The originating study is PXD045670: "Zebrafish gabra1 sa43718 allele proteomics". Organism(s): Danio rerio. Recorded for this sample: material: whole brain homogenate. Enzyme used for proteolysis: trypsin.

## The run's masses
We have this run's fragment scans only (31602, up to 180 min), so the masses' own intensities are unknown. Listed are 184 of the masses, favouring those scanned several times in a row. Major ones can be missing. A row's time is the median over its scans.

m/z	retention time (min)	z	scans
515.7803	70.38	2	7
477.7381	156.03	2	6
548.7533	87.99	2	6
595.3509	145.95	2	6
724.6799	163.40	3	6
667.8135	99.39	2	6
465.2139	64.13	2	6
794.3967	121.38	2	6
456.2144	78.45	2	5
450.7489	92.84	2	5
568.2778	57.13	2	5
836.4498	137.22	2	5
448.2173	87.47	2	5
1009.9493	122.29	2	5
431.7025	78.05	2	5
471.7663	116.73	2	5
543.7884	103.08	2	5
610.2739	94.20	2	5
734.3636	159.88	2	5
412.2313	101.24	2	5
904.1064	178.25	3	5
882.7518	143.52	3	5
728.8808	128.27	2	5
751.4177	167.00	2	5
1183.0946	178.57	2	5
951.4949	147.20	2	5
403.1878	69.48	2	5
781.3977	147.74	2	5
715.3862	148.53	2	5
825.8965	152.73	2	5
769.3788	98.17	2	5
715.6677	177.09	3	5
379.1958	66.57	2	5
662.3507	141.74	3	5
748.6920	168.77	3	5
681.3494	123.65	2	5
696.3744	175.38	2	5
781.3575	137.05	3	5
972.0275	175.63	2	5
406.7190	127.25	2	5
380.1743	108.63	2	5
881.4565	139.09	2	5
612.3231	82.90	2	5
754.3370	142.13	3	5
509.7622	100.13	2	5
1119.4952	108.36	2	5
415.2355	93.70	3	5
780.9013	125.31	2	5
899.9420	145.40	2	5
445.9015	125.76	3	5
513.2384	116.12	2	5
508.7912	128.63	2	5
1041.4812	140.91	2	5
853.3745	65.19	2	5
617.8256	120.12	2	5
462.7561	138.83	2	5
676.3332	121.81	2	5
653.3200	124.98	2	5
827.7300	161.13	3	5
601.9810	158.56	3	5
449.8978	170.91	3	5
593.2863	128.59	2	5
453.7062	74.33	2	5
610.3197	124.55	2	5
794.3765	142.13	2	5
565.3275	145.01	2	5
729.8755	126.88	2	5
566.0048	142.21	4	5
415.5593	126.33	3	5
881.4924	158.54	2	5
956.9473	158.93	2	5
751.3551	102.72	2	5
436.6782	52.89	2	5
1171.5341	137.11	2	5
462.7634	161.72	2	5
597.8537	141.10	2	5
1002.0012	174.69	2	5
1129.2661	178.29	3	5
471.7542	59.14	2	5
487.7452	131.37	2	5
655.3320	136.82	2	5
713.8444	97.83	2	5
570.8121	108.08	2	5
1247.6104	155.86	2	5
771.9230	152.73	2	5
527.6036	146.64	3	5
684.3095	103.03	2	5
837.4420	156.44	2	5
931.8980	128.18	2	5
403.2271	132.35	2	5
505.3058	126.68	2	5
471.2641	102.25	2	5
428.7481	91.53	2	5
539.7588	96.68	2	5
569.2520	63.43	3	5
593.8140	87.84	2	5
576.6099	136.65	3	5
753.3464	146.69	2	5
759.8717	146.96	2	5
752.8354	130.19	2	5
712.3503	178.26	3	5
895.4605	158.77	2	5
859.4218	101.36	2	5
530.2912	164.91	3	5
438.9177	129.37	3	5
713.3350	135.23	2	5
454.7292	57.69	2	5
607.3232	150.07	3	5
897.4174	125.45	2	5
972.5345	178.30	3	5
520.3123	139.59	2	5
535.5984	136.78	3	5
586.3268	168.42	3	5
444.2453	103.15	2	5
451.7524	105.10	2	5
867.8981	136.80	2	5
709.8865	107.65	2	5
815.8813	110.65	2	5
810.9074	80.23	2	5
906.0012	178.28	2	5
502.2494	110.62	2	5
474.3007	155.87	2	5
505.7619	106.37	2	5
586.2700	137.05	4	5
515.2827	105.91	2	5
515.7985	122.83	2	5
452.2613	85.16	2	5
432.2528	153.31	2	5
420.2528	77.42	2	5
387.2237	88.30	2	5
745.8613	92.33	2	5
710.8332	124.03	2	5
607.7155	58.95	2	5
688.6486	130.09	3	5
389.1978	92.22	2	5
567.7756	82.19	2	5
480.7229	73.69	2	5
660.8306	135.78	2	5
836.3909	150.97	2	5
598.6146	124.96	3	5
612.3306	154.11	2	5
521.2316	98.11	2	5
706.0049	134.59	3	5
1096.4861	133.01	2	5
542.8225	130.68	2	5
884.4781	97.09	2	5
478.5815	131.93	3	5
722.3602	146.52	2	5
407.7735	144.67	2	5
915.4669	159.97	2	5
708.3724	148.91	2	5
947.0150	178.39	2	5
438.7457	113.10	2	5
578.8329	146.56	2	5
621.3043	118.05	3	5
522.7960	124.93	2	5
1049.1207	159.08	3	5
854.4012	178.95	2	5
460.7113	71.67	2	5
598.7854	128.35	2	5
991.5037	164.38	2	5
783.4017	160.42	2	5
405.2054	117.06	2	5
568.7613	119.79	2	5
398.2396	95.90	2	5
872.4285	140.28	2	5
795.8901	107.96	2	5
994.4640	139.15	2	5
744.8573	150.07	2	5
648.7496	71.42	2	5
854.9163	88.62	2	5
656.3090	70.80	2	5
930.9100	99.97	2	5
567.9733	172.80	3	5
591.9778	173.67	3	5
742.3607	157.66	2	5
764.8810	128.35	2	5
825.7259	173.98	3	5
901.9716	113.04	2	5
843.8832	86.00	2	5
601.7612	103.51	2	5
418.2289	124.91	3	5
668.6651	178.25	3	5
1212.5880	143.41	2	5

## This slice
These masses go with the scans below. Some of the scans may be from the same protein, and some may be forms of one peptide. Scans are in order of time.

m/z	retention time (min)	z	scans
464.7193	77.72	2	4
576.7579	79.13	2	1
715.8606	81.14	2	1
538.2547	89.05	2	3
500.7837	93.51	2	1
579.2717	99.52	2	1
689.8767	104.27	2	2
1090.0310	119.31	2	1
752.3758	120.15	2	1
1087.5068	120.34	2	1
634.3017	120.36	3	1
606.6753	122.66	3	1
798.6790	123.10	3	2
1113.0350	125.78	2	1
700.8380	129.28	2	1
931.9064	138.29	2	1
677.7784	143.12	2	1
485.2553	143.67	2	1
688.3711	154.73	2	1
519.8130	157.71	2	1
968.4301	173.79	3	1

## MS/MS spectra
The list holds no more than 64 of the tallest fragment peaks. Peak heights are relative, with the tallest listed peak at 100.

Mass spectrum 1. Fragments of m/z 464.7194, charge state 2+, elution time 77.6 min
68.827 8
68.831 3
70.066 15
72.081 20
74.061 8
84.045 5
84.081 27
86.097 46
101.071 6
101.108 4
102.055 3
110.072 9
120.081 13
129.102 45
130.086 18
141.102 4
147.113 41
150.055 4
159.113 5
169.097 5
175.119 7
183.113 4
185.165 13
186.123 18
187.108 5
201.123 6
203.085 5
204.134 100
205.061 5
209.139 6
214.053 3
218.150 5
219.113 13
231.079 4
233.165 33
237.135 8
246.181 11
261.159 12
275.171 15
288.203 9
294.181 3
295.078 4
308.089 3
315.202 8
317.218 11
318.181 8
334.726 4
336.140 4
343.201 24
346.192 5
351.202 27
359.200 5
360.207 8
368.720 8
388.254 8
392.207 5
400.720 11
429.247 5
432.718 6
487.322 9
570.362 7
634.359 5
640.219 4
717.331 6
Candidate: M[Dioxidation]MM[Oxidation]VLGAK
P(correct): 0.55
Not ruled out: MM[Dioxidation]M[Oxidation]VLGAK, probability 0.35
What each peak is (top candidate): 147.113 is y1+, 218.150 is y2+, 275.171 is y3+, 388.254 is y4+, 487.322 is y5+, 634.359 is y6+, 295.078 is b2+, 129.102 is y1-H2O+, 130.086 is y1-NH3+, 201.123 is y2-NH3+, 570.362 is y6-CH4SO+, 432.718 is prec-CH4SO++, 72.081 is imm(V), 84.081 is imm(K-NH3), 86.097 is imm(L/I), 101.108 is imm(K)

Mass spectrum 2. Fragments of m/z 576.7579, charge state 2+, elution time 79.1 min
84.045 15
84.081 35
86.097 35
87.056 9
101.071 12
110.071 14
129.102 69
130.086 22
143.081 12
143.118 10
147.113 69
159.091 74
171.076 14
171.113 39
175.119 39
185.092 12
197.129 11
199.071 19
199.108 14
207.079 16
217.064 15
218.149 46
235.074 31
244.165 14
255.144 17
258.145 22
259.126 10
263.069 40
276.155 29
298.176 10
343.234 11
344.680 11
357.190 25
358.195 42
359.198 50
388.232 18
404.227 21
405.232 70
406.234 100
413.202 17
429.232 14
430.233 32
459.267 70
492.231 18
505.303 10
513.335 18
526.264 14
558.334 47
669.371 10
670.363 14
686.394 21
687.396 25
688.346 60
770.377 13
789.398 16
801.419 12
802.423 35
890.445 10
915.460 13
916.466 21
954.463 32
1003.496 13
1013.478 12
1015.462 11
Candidate: M[Oxidation]DTTPVTDEK
P(correct): 0.99
What each peak is: 147.113 is y1+, 276.155 is y2+, 492.231 is y4+, 688.346 is y6+, 344.680 is y6++, 789.398 is y7+, 890.445 is y8+, 263.069 is b2+, 129.102 is y1-H2O+, 130.086 is y1-NH3+, 258.145 is y2-H2O+, 259.126 is y2-NH3+, 199.071 is b2-CH4SO+, 235.074 is a2+, 298.176 is internal TPV, 413.202 is internal PVTD, 84.045 is imm(E-H2O), 84.081 is imm(K-NH3)
Apparently also in the isolation window: M[Oxidation]SNDQVANVR, charge 2, m/z 575.27; its peaks: 175.119 is y1+, 388.232 is y3+, 459.267 is y4+, 558.334 is y5+, 686.394 is y6+, 801.419 is y7+, 915.460 is y8+

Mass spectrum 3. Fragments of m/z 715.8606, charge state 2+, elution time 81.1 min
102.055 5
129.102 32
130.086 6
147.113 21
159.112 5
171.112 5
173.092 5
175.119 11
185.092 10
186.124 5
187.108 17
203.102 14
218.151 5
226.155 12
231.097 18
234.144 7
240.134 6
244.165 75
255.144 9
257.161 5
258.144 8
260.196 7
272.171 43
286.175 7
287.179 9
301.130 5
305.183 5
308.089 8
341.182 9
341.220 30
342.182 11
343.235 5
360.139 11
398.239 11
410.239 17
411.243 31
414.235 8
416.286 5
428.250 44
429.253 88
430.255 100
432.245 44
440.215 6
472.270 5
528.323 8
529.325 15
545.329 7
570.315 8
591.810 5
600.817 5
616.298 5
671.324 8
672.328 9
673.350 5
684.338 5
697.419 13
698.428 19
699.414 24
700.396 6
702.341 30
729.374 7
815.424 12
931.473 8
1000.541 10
Candidate: TEEAGKLPNGESAK
P(correct): 0.99
What each peak is: 147.113 is y1+, 218.151 is y2+, 305.183 is y3+, 702.341 is y7+, 815.424 is y8+, 472.270 is y9++, 1000.541 is y10+, 600.817 is y12++, 231.097 is b2+, 360.139 is b3+, 616.298 is b6+, 729.374 is b7+, 129.102 is y1-H2O+, 130.086 is y1-NH3+, 684.338 is y7-H2O+, 591.810 is y12-H2O++, 203.102 is a2+, 102.055 is imm(E)

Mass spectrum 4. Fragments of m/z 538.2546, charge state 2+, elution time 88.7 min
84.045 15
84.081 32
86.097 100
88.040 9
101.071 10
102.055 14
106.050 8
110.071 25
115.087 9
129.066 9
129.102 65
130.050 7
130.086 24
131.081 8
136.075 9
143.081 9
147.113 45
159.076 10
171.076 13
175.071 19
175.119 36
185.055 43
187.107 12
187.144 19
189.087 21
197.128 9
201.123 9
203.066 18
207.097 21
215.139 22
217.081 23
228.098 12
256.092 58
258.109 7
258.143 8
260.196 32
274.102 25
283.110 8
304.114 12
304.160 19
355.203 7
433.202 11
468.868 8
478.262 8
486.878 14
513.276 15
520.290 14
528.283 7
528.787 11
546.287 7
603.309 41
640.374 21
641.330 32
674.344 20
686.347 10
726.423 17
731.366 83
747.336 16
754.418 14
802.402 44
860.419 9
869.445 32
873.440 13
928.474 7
Candidate: DSAAGAGIEER
P(correct): 0.99
What each peak is: 175.119 is y1+, 304.160 is y2+, 433.202 is y3+, 546.287 is y4+, 603.309 is y5+, 674.344 is y6+, 731.366 is y7+, 802.402 is y8+, 873.440 is y9+, 203.066 is b2+, 274.102 is b3+, 185.055 is b2-H2O+, 256.092 is b3-H2O+, 88.040 is a1+, 175.071 is a2+, 101.071 is internal AG-CO, 115.087 is internal AA-CO, 129.066 is internal AG, 131.081 is internal SA-CO, 143.081 is internal AA, 159.076 is internal SA, 84.045 is imm(E-H2O), 86.097 is imm(L/I), 102.055 is imm(E)

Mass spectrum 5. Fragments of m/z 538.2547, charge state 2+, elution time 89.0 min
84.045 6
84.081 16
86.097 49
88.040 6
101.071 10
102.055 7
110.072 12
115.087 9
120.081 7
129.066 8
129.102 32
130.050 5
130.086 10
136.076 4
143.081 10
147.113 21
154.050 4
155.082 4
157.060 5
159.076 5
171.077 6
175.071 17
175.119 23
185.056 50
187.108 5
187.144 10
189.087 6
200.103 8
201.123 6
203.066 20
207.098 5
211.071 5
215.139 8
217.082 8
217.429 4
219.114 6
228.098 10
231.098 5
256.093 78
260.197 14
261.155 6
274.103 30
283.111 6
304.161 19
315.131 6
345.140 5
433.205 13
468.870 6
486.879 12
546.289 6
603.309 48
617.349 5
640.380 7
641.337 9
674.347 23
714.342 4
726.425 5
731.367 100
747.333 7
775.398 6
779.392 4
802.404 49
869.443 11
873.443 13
Same precursor as scan 4 and at about the same time. The peaks in common include scan 4's y2+, y3+, y4+, y5+, y6+, y7+, y8+ and y9+.
Candidate: DSAAGAGIEER
P(correct): 0.99
What each peak is: 175.119 is y1+, 304.161 is y2+, 433.205 is y3+, 546.289 is y4+, 603.309 is y5+, 674.347 is y6+, 731.367 is y7+, 802.404 is y8+, 873.443 is y9+, 203.066 is b2+, 274.103 is b3+, 345.140 is b4+, 714.342 is y7-NH3+, 185.056 is b2-H2O+, 256.093 is b3-H2O+, 88.040 is a1+, 175.071 is a2+, 101.071 is internal AG-CO, 115.087 is internal AA-CO, 129.066 is internal AG, 143.081 is internal AA, 159.076 is internal SA, 200.103 is internal AAG, 84.045 is imm(E-H2O), 86.097 is imm(L/I), 102.055 is imm(E)

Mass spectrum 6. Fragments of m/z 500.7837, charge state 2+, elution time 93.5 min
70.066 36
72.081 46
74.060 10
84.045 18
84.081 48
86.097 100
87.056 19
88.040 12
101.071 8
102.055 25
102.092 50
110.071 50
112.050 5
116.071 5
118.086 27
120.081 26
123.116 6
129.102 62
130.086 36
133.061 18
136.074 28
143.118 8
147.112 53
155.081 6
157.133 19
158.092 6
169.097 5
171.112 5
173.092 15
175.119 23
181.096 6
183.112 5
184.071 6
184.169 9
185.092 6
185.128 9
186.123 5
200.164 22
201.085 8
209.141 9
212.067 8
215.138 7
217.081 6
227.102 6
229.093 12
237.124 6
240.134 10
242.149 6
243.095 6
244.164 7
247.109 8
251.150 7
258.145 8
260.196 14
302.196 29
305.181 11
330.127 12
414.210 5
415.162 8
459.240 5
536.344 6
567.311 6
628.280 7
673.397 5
Candidate: NNVHYLIK
P(correct): 0.99
What each peak is: 147.112 is y1+, 260.196 is y2+, 536.344 is y4+, 673.397 is y5+, 229.093 is b2+, 628.280 is b5+, 129.102 is y1-H2O+, 130.086 is y1-NH3+, 212.067 is b2-NH3+, 87.056 is a1+, 414.210 is internal HYL, 72.081 is imm(V), 84.081 is imm(K-NH3), 86.097 is imm(L/I), 110.071 is imm(H), 136.074 is imm(Y)

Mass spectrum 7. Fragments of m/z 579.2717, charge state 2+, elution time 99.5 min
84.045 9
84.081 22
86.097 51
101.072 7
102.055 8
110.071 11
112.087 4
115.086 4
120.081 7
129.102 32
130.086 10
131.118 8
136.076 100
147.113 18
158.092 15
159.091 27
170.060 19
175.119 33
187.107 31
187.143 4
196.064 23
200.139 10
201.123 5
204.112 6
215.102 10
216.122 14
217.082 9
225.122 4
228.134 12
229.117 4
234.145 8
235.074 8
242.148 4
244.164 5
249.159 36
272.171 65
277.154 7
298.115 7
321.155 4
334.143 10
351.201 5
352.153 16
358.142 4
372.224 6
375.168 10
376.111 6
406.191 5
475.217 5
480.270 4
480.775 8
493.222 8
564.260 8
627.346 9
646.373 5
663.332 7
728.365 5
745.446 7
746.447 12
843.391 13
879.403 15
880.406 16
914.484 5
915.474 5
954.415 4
Candidate: WQDVQNDPR
P(correct): 0.99
What each peak is: 175.119 is y1+, 272.171 is y2+, 728.365 is y6+, 843.391 is y7+, 158.092 is y1-NH3+, 954.415 is y8-NH3+, 298.115 is b2-NH3+, 84.045 is imm(Q-NH3), 101.072 is imm(Q), 112.087 is imm(R-NH3), 159.091 is imm(W)

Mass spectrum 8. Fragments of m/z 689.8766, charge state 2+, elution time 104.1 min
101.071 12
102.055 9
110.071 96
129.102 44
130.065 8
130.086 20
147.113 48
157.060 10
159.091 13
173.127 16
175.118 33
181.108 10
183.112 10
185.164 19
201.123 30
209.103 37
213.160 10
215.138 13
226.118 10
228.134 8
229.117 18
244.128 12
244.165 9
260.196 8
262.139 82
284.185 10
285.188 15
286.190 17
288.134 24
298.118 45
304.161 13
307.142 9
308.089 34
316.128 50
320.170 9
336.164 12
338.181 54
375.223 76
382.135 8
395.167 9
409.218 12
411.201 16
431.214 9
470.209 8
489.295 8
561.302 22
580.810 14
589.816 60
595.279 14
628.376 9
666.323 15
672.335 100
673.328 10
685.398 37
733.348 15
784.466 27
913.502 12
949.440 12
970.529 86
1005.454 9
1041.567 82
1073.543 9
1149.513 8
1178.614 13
Candidate: TVHAGEVGPASVVR
P(correct): 0.99
What each peak is: 175.118 is y1+, 628.376 is y6+, 685.398 is y7+, 784.466 is y8+, 913.502 is y9+, 970.529 is y10+, 1041.567 is y11+, 1178.614 is y12+, 589.816 is y12++, 201.123 is b2+, 338.181 is b3+, 409.218 is b4+, 595.279 is b6+, 580.810 is y12-H2O++, 183.112 is b2-H2O+, 320.170 is b3-H2O+, 173.127 is a2+, 226.118 is internal GPA, 395.167 is internal HAGE, 102.055 is imm(E), 110.071 is imm(H)

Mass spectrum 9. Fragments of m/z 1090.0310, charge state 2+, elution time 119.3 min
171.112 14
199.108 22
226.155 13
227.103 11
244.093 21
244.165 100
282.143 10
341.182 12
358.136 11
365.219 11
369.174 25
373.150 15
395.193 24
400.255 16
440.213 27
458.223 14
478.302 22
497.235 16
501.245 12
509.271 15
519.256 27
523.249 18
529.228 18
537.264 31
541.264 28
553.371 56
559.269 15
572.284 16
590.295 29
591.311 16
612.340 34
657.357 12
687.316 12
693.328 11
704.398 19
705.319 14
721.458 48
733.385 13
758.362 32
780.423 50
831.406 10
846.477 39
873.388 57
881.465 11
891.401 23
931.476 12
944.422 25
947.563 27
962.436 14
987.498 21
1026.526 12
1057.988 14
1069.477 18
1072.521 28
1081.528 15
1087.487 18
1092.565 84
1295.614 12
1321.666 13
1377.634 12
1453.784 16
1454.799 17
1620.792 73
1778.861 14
Candidate: TPTTGTPSDTQPNTPAPDGVPK
P(correct): 0.99
What each peak is: 244.165 is y2+, 400.255 is y4+, 612.340 is y6+, 780.423 is y8+, 881.465 is y9+, 1092.565 is y11+, 1321.666 is y13+, 1620.792 is y16+, 1778.861 is y18+, 199.108 is b2+, 458.223 is b5+, 559.269 is b6+, 1087.487 is b11+, 226.155 is y2-H2O+, 282.143 is b3-H2O+, 440.213 is b5-H2O+, 541.264 is b6-H2O+, 1069.477 is b11-H2O+, 171.112 is a2+, 1081.528 is prec-NH3++, 369.174 is internal PDGV, 529.228 is internal PSDTQ, 537.264 is internal PAPDGV

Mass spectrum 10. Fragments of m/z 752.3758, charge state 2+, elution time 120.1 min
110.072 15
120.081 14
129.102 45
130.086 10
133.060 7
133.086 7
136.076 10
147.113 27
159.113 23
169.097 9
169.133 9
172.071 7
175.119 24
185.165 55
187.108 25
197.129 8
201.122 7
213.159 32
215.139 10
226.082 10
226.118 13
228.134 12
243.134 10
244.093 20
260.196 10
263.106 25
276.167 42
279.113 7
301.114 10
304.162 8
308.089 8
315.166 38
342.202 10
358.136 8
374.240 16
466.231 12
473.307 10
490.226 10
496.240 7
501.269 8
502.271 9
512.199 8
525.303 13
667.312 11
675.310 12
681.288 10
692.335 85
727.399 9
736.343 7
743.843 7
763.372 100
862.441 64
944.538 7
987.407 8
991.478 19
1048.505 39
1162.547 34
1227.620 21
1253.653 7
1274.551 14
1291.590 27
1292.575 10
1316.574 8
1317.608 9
Candidate: VLENGEVAPYQER
P(correct): 0.99
What each peak is: 175.119 is y1+, 304.162 is y2+, 692.335 is y5+, 763.372 is y6+, 862.441 is y7+, 991.478 is y8+, 496.240 is y8++, 1048.505 is y9+, 1162.547 is y10+, 1291.590 is y11+, 213.159 is b2+, 342.202 is b3+, 675.310 is y5-NH3+, 185.165 is a2+, 169.097 is internal AP, 172.071 is internal NG, 215.139 is internal LE-CO, 226.082 is internal EN-H2O, 243.134 is internal LE, 244.093 is internal EN, 301.114 is internal ENG, 136.076 is imm(Y)

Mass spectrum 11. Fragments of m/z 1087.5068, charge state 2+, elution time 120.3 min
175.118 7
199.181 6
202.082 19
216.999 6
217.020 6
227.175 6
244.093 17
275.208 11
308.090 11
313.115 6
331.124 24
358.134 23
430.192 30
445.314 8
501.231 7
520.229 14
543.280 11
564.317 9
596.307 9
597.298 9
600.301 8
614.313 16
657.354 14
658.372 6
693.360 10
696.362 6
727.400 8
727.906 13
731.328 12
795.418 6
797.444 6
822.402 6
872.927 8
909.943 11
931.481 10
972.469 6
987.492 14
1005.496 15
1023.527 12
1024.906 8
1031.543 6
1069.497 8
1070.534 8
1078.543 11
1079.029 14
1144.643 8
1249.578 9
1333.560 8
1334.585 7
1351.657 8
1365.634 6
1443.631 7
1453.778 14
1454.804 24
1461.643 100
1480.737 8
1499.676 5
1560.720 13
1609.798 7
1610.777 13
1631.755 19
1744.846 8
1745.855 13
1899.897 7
Candidate: NSEVIAVPDEDGRAASASEEK
P(correct): 0.90
What each peak is: 1005.496 is y10+, 1249.578 is y12+, 1461.643 is y14+, 731.328 is y14++, 1560.720 is y15+, 1631.755 is y16+, 1744.846 is y17+, 872.927 is y17++, 202.082 is b2+, 331.124 is b3+, 430.192 is b4+, 543.280 is b5+, 614.313 is b6+, 987.492 is y10-H2O+, 1443.631 is y14-H2O+, 313.115 is b3-H2O+, 596.307 is b6-H2O+, 597.298 is b6-NH3+, 696.362 is b7-NH3+, 1365.634 is b13-NH3+, 1745.855 is y17+ isotope

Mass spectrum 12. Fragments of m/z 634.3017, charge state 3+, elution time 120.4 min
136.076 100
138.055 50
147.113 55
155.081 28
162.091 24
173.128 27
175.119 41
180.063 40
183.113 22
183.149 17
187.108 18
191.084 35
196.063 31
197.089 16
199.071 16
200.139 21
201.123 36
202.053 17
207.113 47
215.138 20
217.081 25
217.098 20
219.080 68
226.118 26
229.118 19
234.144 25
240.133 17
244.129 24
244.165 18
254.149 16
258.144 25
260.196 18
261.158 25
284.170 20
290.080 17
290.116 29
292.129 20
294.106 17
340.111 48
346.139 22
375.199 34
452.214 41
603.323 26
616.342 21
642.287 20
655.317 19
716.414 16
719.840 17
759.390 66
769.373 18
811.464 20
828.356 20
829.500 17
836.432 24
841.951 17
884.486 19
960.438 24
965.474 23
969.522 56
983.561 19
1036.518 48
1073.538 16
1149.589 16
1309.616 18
Candidate: FSEVEC[Carbamidomethyl]LAESHQHLSK
P(correct): 0.99
What each peak is: 147.113 is y1+, 234.144 is y2+, 375.199 is y6++, 836.432 is y7+, 965.474 is y8+, 1036.518 is y9+, 1149.589 is y10+, 1309.616 is y11+, 655.317 is y11++, 719.840 is y12++, 769.373 is y13++, 217.098 is b2-H2O+, 346.139 is b3-H2O+, 207.113 is a2+

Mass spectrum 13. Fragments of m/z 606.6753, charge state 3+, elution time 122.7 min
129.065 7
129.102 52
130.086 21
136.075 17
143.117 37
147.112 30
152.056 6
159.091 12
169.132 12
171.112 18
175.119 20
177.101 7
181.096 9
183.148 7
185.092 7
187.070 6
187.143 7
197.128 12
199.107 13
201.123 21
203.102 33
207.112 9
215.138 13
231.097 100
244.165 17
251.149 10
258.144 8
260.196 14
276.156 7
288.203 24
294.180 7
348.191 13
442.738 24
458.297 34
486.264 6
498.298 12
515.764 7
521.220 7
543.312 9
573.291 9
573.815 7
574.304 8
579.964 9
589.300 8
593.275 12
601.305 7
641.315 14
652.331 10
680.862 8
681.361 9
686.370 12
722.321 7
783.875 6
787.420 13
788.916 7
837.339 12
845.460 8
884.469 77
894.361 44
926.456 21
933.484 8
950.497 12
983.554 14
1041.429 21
Candidate: KLDRPPENPVVDPTIK
P(correct): 0.90
What each peak is: 147.112 is y1+, 260.196 is y2+, 458.297 is y4+, 788.916 is y14++, 845.460 is y15++, 950.497 is b8+, 573.815 is b10++, 680.862 is b12++, 129.102 is y1-H2O+, 130.086 is y1-NH3+, 933.484 is b8-NH3+, 515.764 is b9-NH3++, 681.361 is b12++ isotope

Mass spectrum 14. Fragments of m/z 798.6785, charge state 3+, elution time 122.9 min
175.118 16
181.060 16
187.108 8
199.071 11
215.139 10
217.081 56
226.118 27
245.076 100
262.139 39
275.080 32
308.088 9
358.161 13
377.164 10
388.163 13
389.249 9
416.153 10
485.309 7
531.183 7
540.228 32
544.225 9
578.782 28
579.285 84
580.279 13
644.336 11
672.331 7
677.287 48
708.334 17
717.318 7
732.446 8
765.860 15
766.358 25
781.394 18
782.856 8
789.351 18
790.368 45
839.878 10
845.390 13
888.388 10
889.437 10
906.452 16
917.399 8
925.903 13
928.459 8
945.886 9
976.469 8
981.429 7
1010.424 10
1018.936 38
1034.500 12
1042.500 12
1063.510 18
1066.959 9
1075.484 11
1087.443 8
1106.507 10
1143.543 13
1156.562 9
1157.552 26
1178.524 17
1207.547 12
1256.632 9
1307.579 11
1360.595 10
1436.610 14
Candidate: DELGEGDNKEEDSSVIHYDDK
P(correct): 0.99
What each peak is: 262.139 is y2+, 377.164 is y3+, 540.228 is y4+, 677.287 is y5+, 790.368 is y6+, 889.437 is y7+, 976.469 is y8+, 1063.510 is y9+, 1178.524 is y10+, 1307.579 is y11+, 1436.610 is y12+, 782.856 is y13++, 839.878 is y14++, 925.903 is y16++, 1018.936 is y18++, 1075.484 is y19++, 717.318 is y19+++, 245.076 is b2+, 358.161 is b3+, 544.225 is b5+, 1087.443 is b10+, 1066.959 is b19++, 888.388 is y15-H2O++, 917.399 is y16-NH3++, 981.429 is y17-H2O++, 1010.424 is y18-NH3++, 217.081 is a2+, 187.108 is internal SV, 416.153 is internal HYD, 531.183 is internal HYDD
Apparently also in the isolation window: NC[Carbamidomethyl]LTNFHGM[Oxidation]DLTR, charge 2, m/z 797.86; its peaks: 175.118 is y1+, 275.080 is b2+, 388.163 is b3+, 389.249 is y3+, 708.334 is y6+, 845.390 is y7+, 1106.507 is y9+, 1207.547 is y10+

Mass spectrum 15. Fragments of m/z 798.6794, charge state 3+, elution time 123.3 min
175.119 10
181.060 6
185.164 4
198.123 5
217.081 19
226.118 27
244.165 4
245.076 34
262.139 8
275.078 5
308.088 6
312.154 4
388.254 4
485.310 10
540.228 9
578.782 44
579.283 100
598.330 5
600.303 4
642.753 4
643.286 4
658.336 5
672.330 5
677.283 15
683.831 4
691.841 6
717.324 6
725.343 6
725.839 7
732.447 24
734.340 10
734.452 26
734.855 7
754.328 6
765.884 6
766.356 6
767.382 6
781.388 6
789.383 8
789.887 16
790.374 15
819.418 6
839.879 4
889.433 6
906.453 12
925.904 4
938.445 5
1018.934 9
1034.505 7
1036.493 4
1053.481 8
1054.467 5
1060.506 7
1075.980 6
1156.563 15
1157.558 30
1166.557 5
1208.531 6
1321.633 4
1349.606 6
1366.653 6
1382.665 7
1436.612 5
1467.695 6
Same precursor as scan 14 and at about the same time. Recurring here: scan 14's y5+, y6+, y7+, y12+, y14++, y16++, y18++ and y19+++.
Candidate: DELGEGDNKEEDSSVIHYDDK
P(correct): 0.99
What each peak is: 262.139 is y2+, 540.228 is y4+, 677.283 is y5+, 790.374 is y6+, 889.433 is y7+, 1436.612 is y12+, 839.879 is y14++, 925.904 is y16++, 1018.934 is y18++, 717.324 is y19+++, 245.076 is b2+, 217.081 is a2+

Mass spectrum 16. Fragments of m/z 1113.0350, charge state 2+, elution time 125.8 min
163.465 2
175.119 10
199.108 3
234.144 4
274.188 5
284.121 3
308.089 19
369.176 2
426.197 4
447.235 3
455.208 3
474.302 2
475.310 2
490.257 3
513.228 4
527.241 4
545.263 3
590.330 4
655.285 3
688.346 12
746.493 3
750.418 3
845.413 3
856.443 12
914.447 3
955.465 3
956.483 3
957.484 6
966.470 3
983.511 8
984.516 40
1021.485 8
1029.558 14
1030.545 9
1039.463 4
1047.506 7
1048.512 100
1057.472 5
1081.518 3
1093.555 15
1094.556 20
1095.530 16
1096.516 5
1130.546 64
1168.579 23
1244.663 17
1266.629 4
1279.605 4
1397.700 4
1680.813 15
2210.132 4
Candidate: TPSTGTPADTQPNTPAPEDLSK
P(correct): 0.90
What each peak is: 234.144 is y2+, 688.346 is y6+, 856.443 is y8+, 957.484 is y9+, 1168.579 is y11+, 1397.700 is y13+, 1680.813 is y16+, 199.108 is b2+, 545.263 is b6+, 1057.472 is b11+, 1279.605 is y12-NH3+, 369.176 is b4-H2O+, 426.197 is b5-H2O+, 527.241 is b6-H2O+, 1039.463 is b11-H2O+, 284.121 is internal PAD, 513.228 is internal PADTQ

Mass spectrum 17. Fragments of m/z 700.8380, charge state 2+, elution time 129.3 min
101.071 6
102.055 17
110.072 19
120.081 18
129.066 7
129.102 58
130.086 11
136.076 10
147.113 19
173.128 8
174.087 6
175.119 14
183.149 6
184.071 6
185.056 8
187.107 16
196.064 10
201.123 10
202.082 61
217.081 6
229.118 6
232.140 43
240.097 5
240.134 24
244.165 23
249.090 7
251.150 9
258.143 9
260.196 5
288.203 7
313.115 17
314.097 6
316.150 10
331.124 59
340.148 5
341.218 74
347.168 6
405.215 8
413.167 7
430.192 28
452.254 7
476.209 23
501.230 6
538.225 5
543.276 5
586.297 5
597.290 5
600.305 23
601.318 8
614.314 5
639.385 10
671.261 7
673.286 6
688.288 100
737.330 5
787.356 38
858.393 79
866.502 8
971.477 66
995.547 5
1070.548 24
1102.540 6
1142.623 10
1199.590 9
Relative to scan 11, this peptide measures about 773.34 Da lighter. Recurring here: scan 11's b2+, b3+, b4+, b5+ and b6+.
Candidate: NSEVIAVPDEDGR
P(correct): 0.99
What each peak is: 175.119 is y1+, 232.140 is y2+, 347.168 is y3+, 476.209 is y4+, 688.288 is y6+, 787.356 is y7+, 858.393 is y8+, 971.477 is y9+, 1070.548 is y10+, 1199.590 is y11+, 202.082 is b2+, 331.124 is b3+, 430.192 is b4+, 543.276 is b5+, 614.314 is b6+, 671.261 is y6-NH3+, 184.071 is b2-H2O+, 185.056 is b2-NH3+, 313.115 is b3-H2O+, 314.097 is b3-NH3+, 413.167 is b4-NH3+, 597.290 is b6-NH3+, 174.087 is a2+, 201.123 is internal EV-CO, 217.081 is internal SE, 229.118 is internal EV, 316.150 is internal SEV, 102.055 is imm(E)
Apparently also in the isolation window: EKFENLGIQPPK, charge 2, m/z 700.38; its peaks: 147.113 is y1+, 244.165 is y2+, 258.143 is b2+, 341.218 is y3+, 405.215 is b3+, 639.385 is y6+, 866.502 is y8+, 995.547 is y9+, 1142.623 is y10+

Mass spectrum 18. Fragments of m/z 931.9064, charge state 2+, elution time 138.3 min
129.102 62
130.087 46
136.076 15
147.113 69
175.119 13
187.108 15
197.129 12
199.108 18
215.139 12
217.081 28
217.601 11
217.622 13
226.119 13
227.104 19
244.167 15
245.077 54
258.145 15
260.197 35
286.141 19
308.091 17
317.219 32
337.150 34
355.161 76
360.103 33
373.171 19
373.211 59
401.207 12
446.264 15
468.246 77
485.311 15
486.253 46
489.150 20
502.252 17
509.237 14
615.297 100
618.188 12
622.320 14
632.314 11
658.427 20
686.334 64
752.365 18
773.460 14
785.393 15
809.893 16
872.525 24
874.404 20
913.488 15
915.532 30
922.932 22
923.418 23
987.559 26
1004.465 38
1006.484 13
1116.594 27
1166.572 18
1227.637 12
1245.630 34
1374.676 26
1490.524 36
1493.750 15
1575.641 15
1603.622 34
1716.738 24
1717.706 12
Candidate: DEDEEEEDVDREIIK
P(correct): 0.90
What each peak is: 147.113 is y1+, 260.197 is y2+, 658.427 is y5+, 773.460 is y6+, 872.525 is y7+, 987.559 is y8+, 1116.594 is y9+, 1245.630 is y10+, 1374.676 is y11+, 752.365 is y12++, 874.404 is y14++, 245.077 is b2+, 360.103 is b3+, 489.150 is b4+, 618.188 is b5+, 1490.524 is b12+, 1603.622 is b13+, 1716.738 is b14+, 129.102 is y1-H2O+, 130.087 is y1-NH3+, 1227.637 is y10-H2O+, 217.081 is a2+, 1575.641 is a13+

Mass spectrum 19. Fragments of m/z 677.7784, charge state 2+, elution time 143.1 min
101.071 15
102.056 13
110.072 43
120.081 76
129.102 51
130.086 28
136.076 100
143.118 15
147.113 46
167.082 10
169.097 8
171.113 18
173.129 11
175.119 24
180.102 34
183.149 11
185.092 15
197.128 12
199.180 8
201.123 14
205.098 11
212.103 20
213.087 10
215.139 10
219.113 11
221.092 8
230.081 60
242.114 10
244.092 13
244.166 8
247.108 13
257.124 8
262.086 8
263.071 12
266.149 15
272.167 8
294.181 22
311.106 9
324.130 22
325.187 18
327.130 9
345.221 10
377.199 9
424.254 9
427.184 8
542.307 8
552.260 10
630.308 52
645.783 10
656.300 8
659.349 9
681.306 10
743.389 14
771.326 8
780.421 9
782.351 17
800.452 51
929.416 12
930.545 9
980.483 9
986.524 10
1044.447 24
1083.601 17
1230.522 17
Candidate: YM[Oxidation]DFTEEEFK
P(correct): 0.99
What each peak is: 147.113 is y1+, 294.181 is y2+, 552.260 is y4+, 681.306 is y5+, 782.351 is y6+, 929.416 is y7+, 1044.447 is y8+, 311.106 is b2+, 129.102 is y1-H2O+, 130.086 is y1-NH3+, 247.108 is b2-CH4SO+, 102.056 is imm(E), 120.081 is imm(F), 136.076 is imm(Y)

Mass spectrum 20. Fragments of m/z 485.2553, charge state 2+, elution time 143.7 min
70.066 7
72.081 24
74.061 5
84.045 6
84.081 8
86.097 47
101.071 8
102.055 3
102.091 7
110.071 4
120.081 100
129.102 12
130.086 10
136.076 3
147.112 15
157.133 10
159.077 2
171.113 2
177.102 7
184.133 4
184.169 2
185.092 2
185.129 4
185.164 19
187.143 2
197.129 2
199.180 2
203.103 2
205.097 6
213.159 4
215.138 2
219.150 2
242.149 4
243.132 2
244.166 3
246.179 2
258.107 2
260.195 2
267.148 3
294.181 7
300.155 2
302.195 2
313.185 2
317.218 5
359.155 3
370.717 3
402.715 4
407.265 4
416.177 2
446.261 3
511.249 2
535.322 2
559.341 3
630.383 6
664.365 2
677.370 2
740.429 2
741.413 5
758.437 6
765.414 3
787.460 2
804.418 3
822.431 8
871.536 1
Candidate: FGTEQLFK
P(correct): 0.99
What each peak is: 147.112 is y1+, 294.181 is y2+, 407.265 is y3+, 535.322 is y4+, 664.365 is y5+, 765.414 is y6+, 822.431 is y7+, 205.097 is b2+, 129.102 is y1-H2O+, 130.086 is y1-NH3+, 804.418 is y7-H2O+, 402.715 is y7-H2O++, 177.102 is a2+, 159.077 is internal GT, 242.149 is internal QL, 258.107 is internal EQ, 359.155 is internal TEQ, 416.177 is internal GTEQ, 74.061 is imm(T), 84.045 is imm(E-H2O), 84.081 is imm(K-NH3), 86.097 is imm(L/I), 101.071 is imm(Q), 102.055 is imm(E), 120.081 is imm(F)
Apparently also in the isolation window: VLQALEGLK, charge 2, m/z 485.80; its peaks: 213.159 is b2+, 260.195 is y2+, 317.218 is y3+, 446.261 is y4+, 559.341 is y5+, 630.383 is y6+, 758.437 is y7+

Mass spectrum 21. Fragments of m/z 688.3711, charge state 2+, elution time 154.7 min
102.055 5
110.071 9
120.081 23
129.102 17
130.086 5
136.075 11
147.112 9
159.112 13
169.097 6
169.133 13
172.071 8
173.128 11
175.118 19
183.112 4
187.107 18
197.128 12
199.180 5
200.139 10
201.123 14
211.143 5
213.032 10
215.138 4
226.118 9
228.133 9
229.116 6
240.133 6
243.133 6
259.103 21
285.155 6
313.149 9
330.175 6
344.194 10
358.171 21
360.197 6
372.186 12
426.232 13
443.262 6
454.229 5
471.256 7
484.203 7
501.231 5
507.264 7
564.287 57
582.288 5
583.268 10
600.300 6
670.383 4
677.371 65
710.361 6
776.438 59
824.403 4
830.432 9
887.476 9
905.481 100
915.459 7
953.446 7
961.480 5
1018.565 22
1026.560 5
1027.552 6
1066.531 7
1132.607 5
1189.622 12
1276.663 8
Candidate: VSGNIEVLGFNAR
P(correct): 0.99
What each peak is: 175.118 is y1+, 360.197 is y3+, 507.264 is y4+, 564.287 is y5+, 677.371 is y6+, 776.438 is y7+, 905.481 is y8+, 1018.565 is y9+, 1132.607 is y10+, 1189.622 is y11+, 1276.663 is y12+, 187.107 is b2+, 358.171 is b4+, 471.256 is b5+, 600.300 is b6+, 887.476 is y8-H2O+, 169.097 is b2-H2O+, 226.118 is b3-H2O+, 454.229 is b5-NH3+, 582.288 is b6-H2O+, 583.268 is b6-NH3+, 159.112 is a2+, 330.175 is a4+, 443.262 is a5+, 172.071 is internal GN, 200.139 is internal NI-CO, 201.123 is internal EV-CO, 215.138 is internal IE-CO, 228.133 is internal NI, 229.116 is internal EV, 243.133 is internal IE, 259.103 is internal SGN, 285.155 is internal GNI, 372.186 is internal SGNI, 102.055 is imm(E), 120.081 is imm(F)

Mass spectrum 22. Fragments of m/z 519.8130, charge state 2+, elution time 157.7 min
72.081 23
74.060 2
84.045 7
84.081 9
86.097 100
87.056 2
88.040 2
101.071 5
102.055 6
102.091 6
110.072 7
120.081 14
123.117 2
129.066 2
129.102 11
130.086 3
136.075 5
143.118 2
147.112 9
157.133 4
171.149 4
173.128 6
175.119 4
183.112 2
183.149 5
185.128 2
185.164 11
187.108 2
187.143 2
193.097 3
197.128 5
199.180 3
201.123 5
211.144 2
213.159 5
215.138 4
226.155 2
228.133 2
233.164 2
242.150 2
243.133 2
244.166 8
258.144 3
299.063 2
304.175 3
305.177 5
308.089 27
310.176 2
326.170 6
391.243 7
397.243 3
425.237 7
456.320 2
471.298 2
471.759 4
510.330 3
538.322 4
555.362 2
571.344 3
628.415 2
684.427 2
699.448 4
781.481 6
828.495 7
Candidate: SGIPLDVLPK
P(correct): 0.98
What each peak is: 147.112 is y1+, 244.166 is y2+, 456.320 is y4+, 571.344 is y5+, 684.427 is y6+, 781.481 is y7+, 391.243 is y7++, 258.144 is b3+, 129.102 is y1-H2O+, 130.086 is y1-NH3+, 226.155 is y2-H2O+, 183.149 is internal IP-CO, 185.164 is internal VL-CO, 211.144 is internal IP, 213.159 is internal VL, 326.170 is internal PLD, 425.237 is internal PLDV, 538.322 is internal PLDVL, 72.081 is imm(V), 84.081 is imm(K-NH3), 86.097 is imm(L/I), 88.040 is imm(D)

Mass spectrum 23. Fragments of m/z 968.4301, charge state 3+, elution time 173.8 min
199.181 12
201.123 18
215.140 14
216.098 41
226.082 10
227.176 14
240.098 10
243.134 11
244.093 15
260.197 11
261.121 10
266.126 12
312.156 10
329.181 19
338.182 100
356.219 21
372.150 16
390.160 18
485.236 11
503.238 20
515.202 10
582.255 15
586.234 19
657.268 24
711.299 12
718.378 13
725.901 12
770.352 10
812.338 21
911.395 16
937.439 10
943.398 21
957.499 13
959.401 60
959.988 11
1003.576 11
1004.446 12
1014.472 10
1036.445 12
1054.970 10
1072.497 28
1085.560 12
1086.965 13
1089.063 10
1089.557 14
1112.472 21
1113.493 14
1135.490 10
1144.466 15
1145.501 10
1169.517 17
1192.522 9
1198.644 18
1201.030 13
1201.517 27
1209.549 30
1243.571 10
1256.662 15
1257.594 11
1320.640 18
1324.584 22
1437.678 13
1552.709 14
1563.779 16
Candidate: SSSQLLDTWGM[Oxidation]EDIDHIFTEEDYR
P(correct): 0.99
What each peak is: 338.182 is y2+, 582.255 is y4+, 711.299 is y5+, 812.338 is y6+, 959.401 is y7+, 1072.497 is y8+, 1209.549 is y9+, 1324.584 is y10+, 1437.678 is y11+, 1552.709 is y12+, 943.398 is y15++, 1036.445 is y16++, 1086.965 is y17++, 1144.466 is y18++, 1201.030 is y19++, 390.160 is b4+, 503.238 is b5+, 1192.522 is y9-NH3+, 1004.446 is y16-CH4SO++, 1054.970 is y17-CH4SO++, 1112.472 is y18-CH4SO++, 1135.490 is y18-H2O++, 244.093 is b3-H2O+, 372.150 is b4-H2O+, 485.236 is b5-H2O+, 199.181 is internal LL-CO, 216.098 is internal SQ, 227.176 is internal LL, 329.181 is internal SQL

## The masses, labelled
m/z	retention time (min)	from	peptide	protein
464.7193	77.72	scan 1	M[Dioxidation]MM[Oxidation]VLGAK (site uncertain)	chd4a
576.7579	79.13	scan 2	M[Oxidation]DTTPVTDEK	chd4a
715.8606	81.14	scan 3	TEEAGKLPNGESAK	chd4a
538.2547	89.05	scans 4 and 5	DSAAGAGIEER	chd4a
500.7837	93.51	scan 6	NNVHYLIK	a variant or close relative of chd4a
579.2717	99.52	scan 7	WQDVQNDPR	a variant or close relative of chd4a
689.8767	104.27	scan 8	TVHAGEVGPASVVR	ada
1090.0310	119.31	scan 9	TPTTGTPSDTQPNTPAPDGVPK	chd4a
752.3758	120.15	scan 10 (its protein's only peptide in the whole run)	VLENGEVAPYQER	cfb (rests on one peptide)
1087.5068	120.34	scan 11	NSEVIAVPDEDGRAASASEEK	chd4a
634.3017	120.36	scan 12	FSEVEC[Carbamidomethyl]LAESHQHLSK	chd4a
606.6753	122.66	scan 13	KLDRPPENPVVDPTIK	chd4a
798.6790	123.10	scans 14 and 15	DELGEGDNKEEDSSVIHYDDK	a variant or close relative of chd4a
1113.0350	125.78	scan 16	TPSTGTPADTQPNTPAPEDLSK	a variant or close relative of chd4a
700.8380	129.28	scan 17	NSEVIAVPDEDGR	chd4a
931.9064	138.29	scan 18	DEDEEEEDVDREIIK	a variant or close relative of chd4a
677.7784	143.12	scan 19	YM[Oxidation]DFTEEEFK	ada
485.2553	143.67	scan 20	FGTEQLFK	a variant or close relative of chd4a
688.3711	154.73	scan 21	VSGNIEVLGFNAR	chd4a
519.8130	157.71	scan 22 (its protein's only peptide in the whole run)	SGIPLDVLPK	ltv1 (rests on one peptide)
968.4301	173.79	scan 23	SSSQLLDTWGM[Oxidation]EDIDHIFTEEDYR	chd4a

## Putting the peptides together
- Scans 1, 2, 3, 4, 5, 6, 7, 9, 11, 12, 13, 14, 15, 16, 17, 18, 20, 21 and 23: 17 peptides of Chromodomain-helicase-DNA-binding protein 4a isoform X1 (chd4a, A0A8M9PRM2) or of its close relatives.
- Scans 8 and 19: 2 peptides of Adenosine deaminase (ada, Q6DG22). These scans cover residues 211-224 and 314-323 of its 359 residues.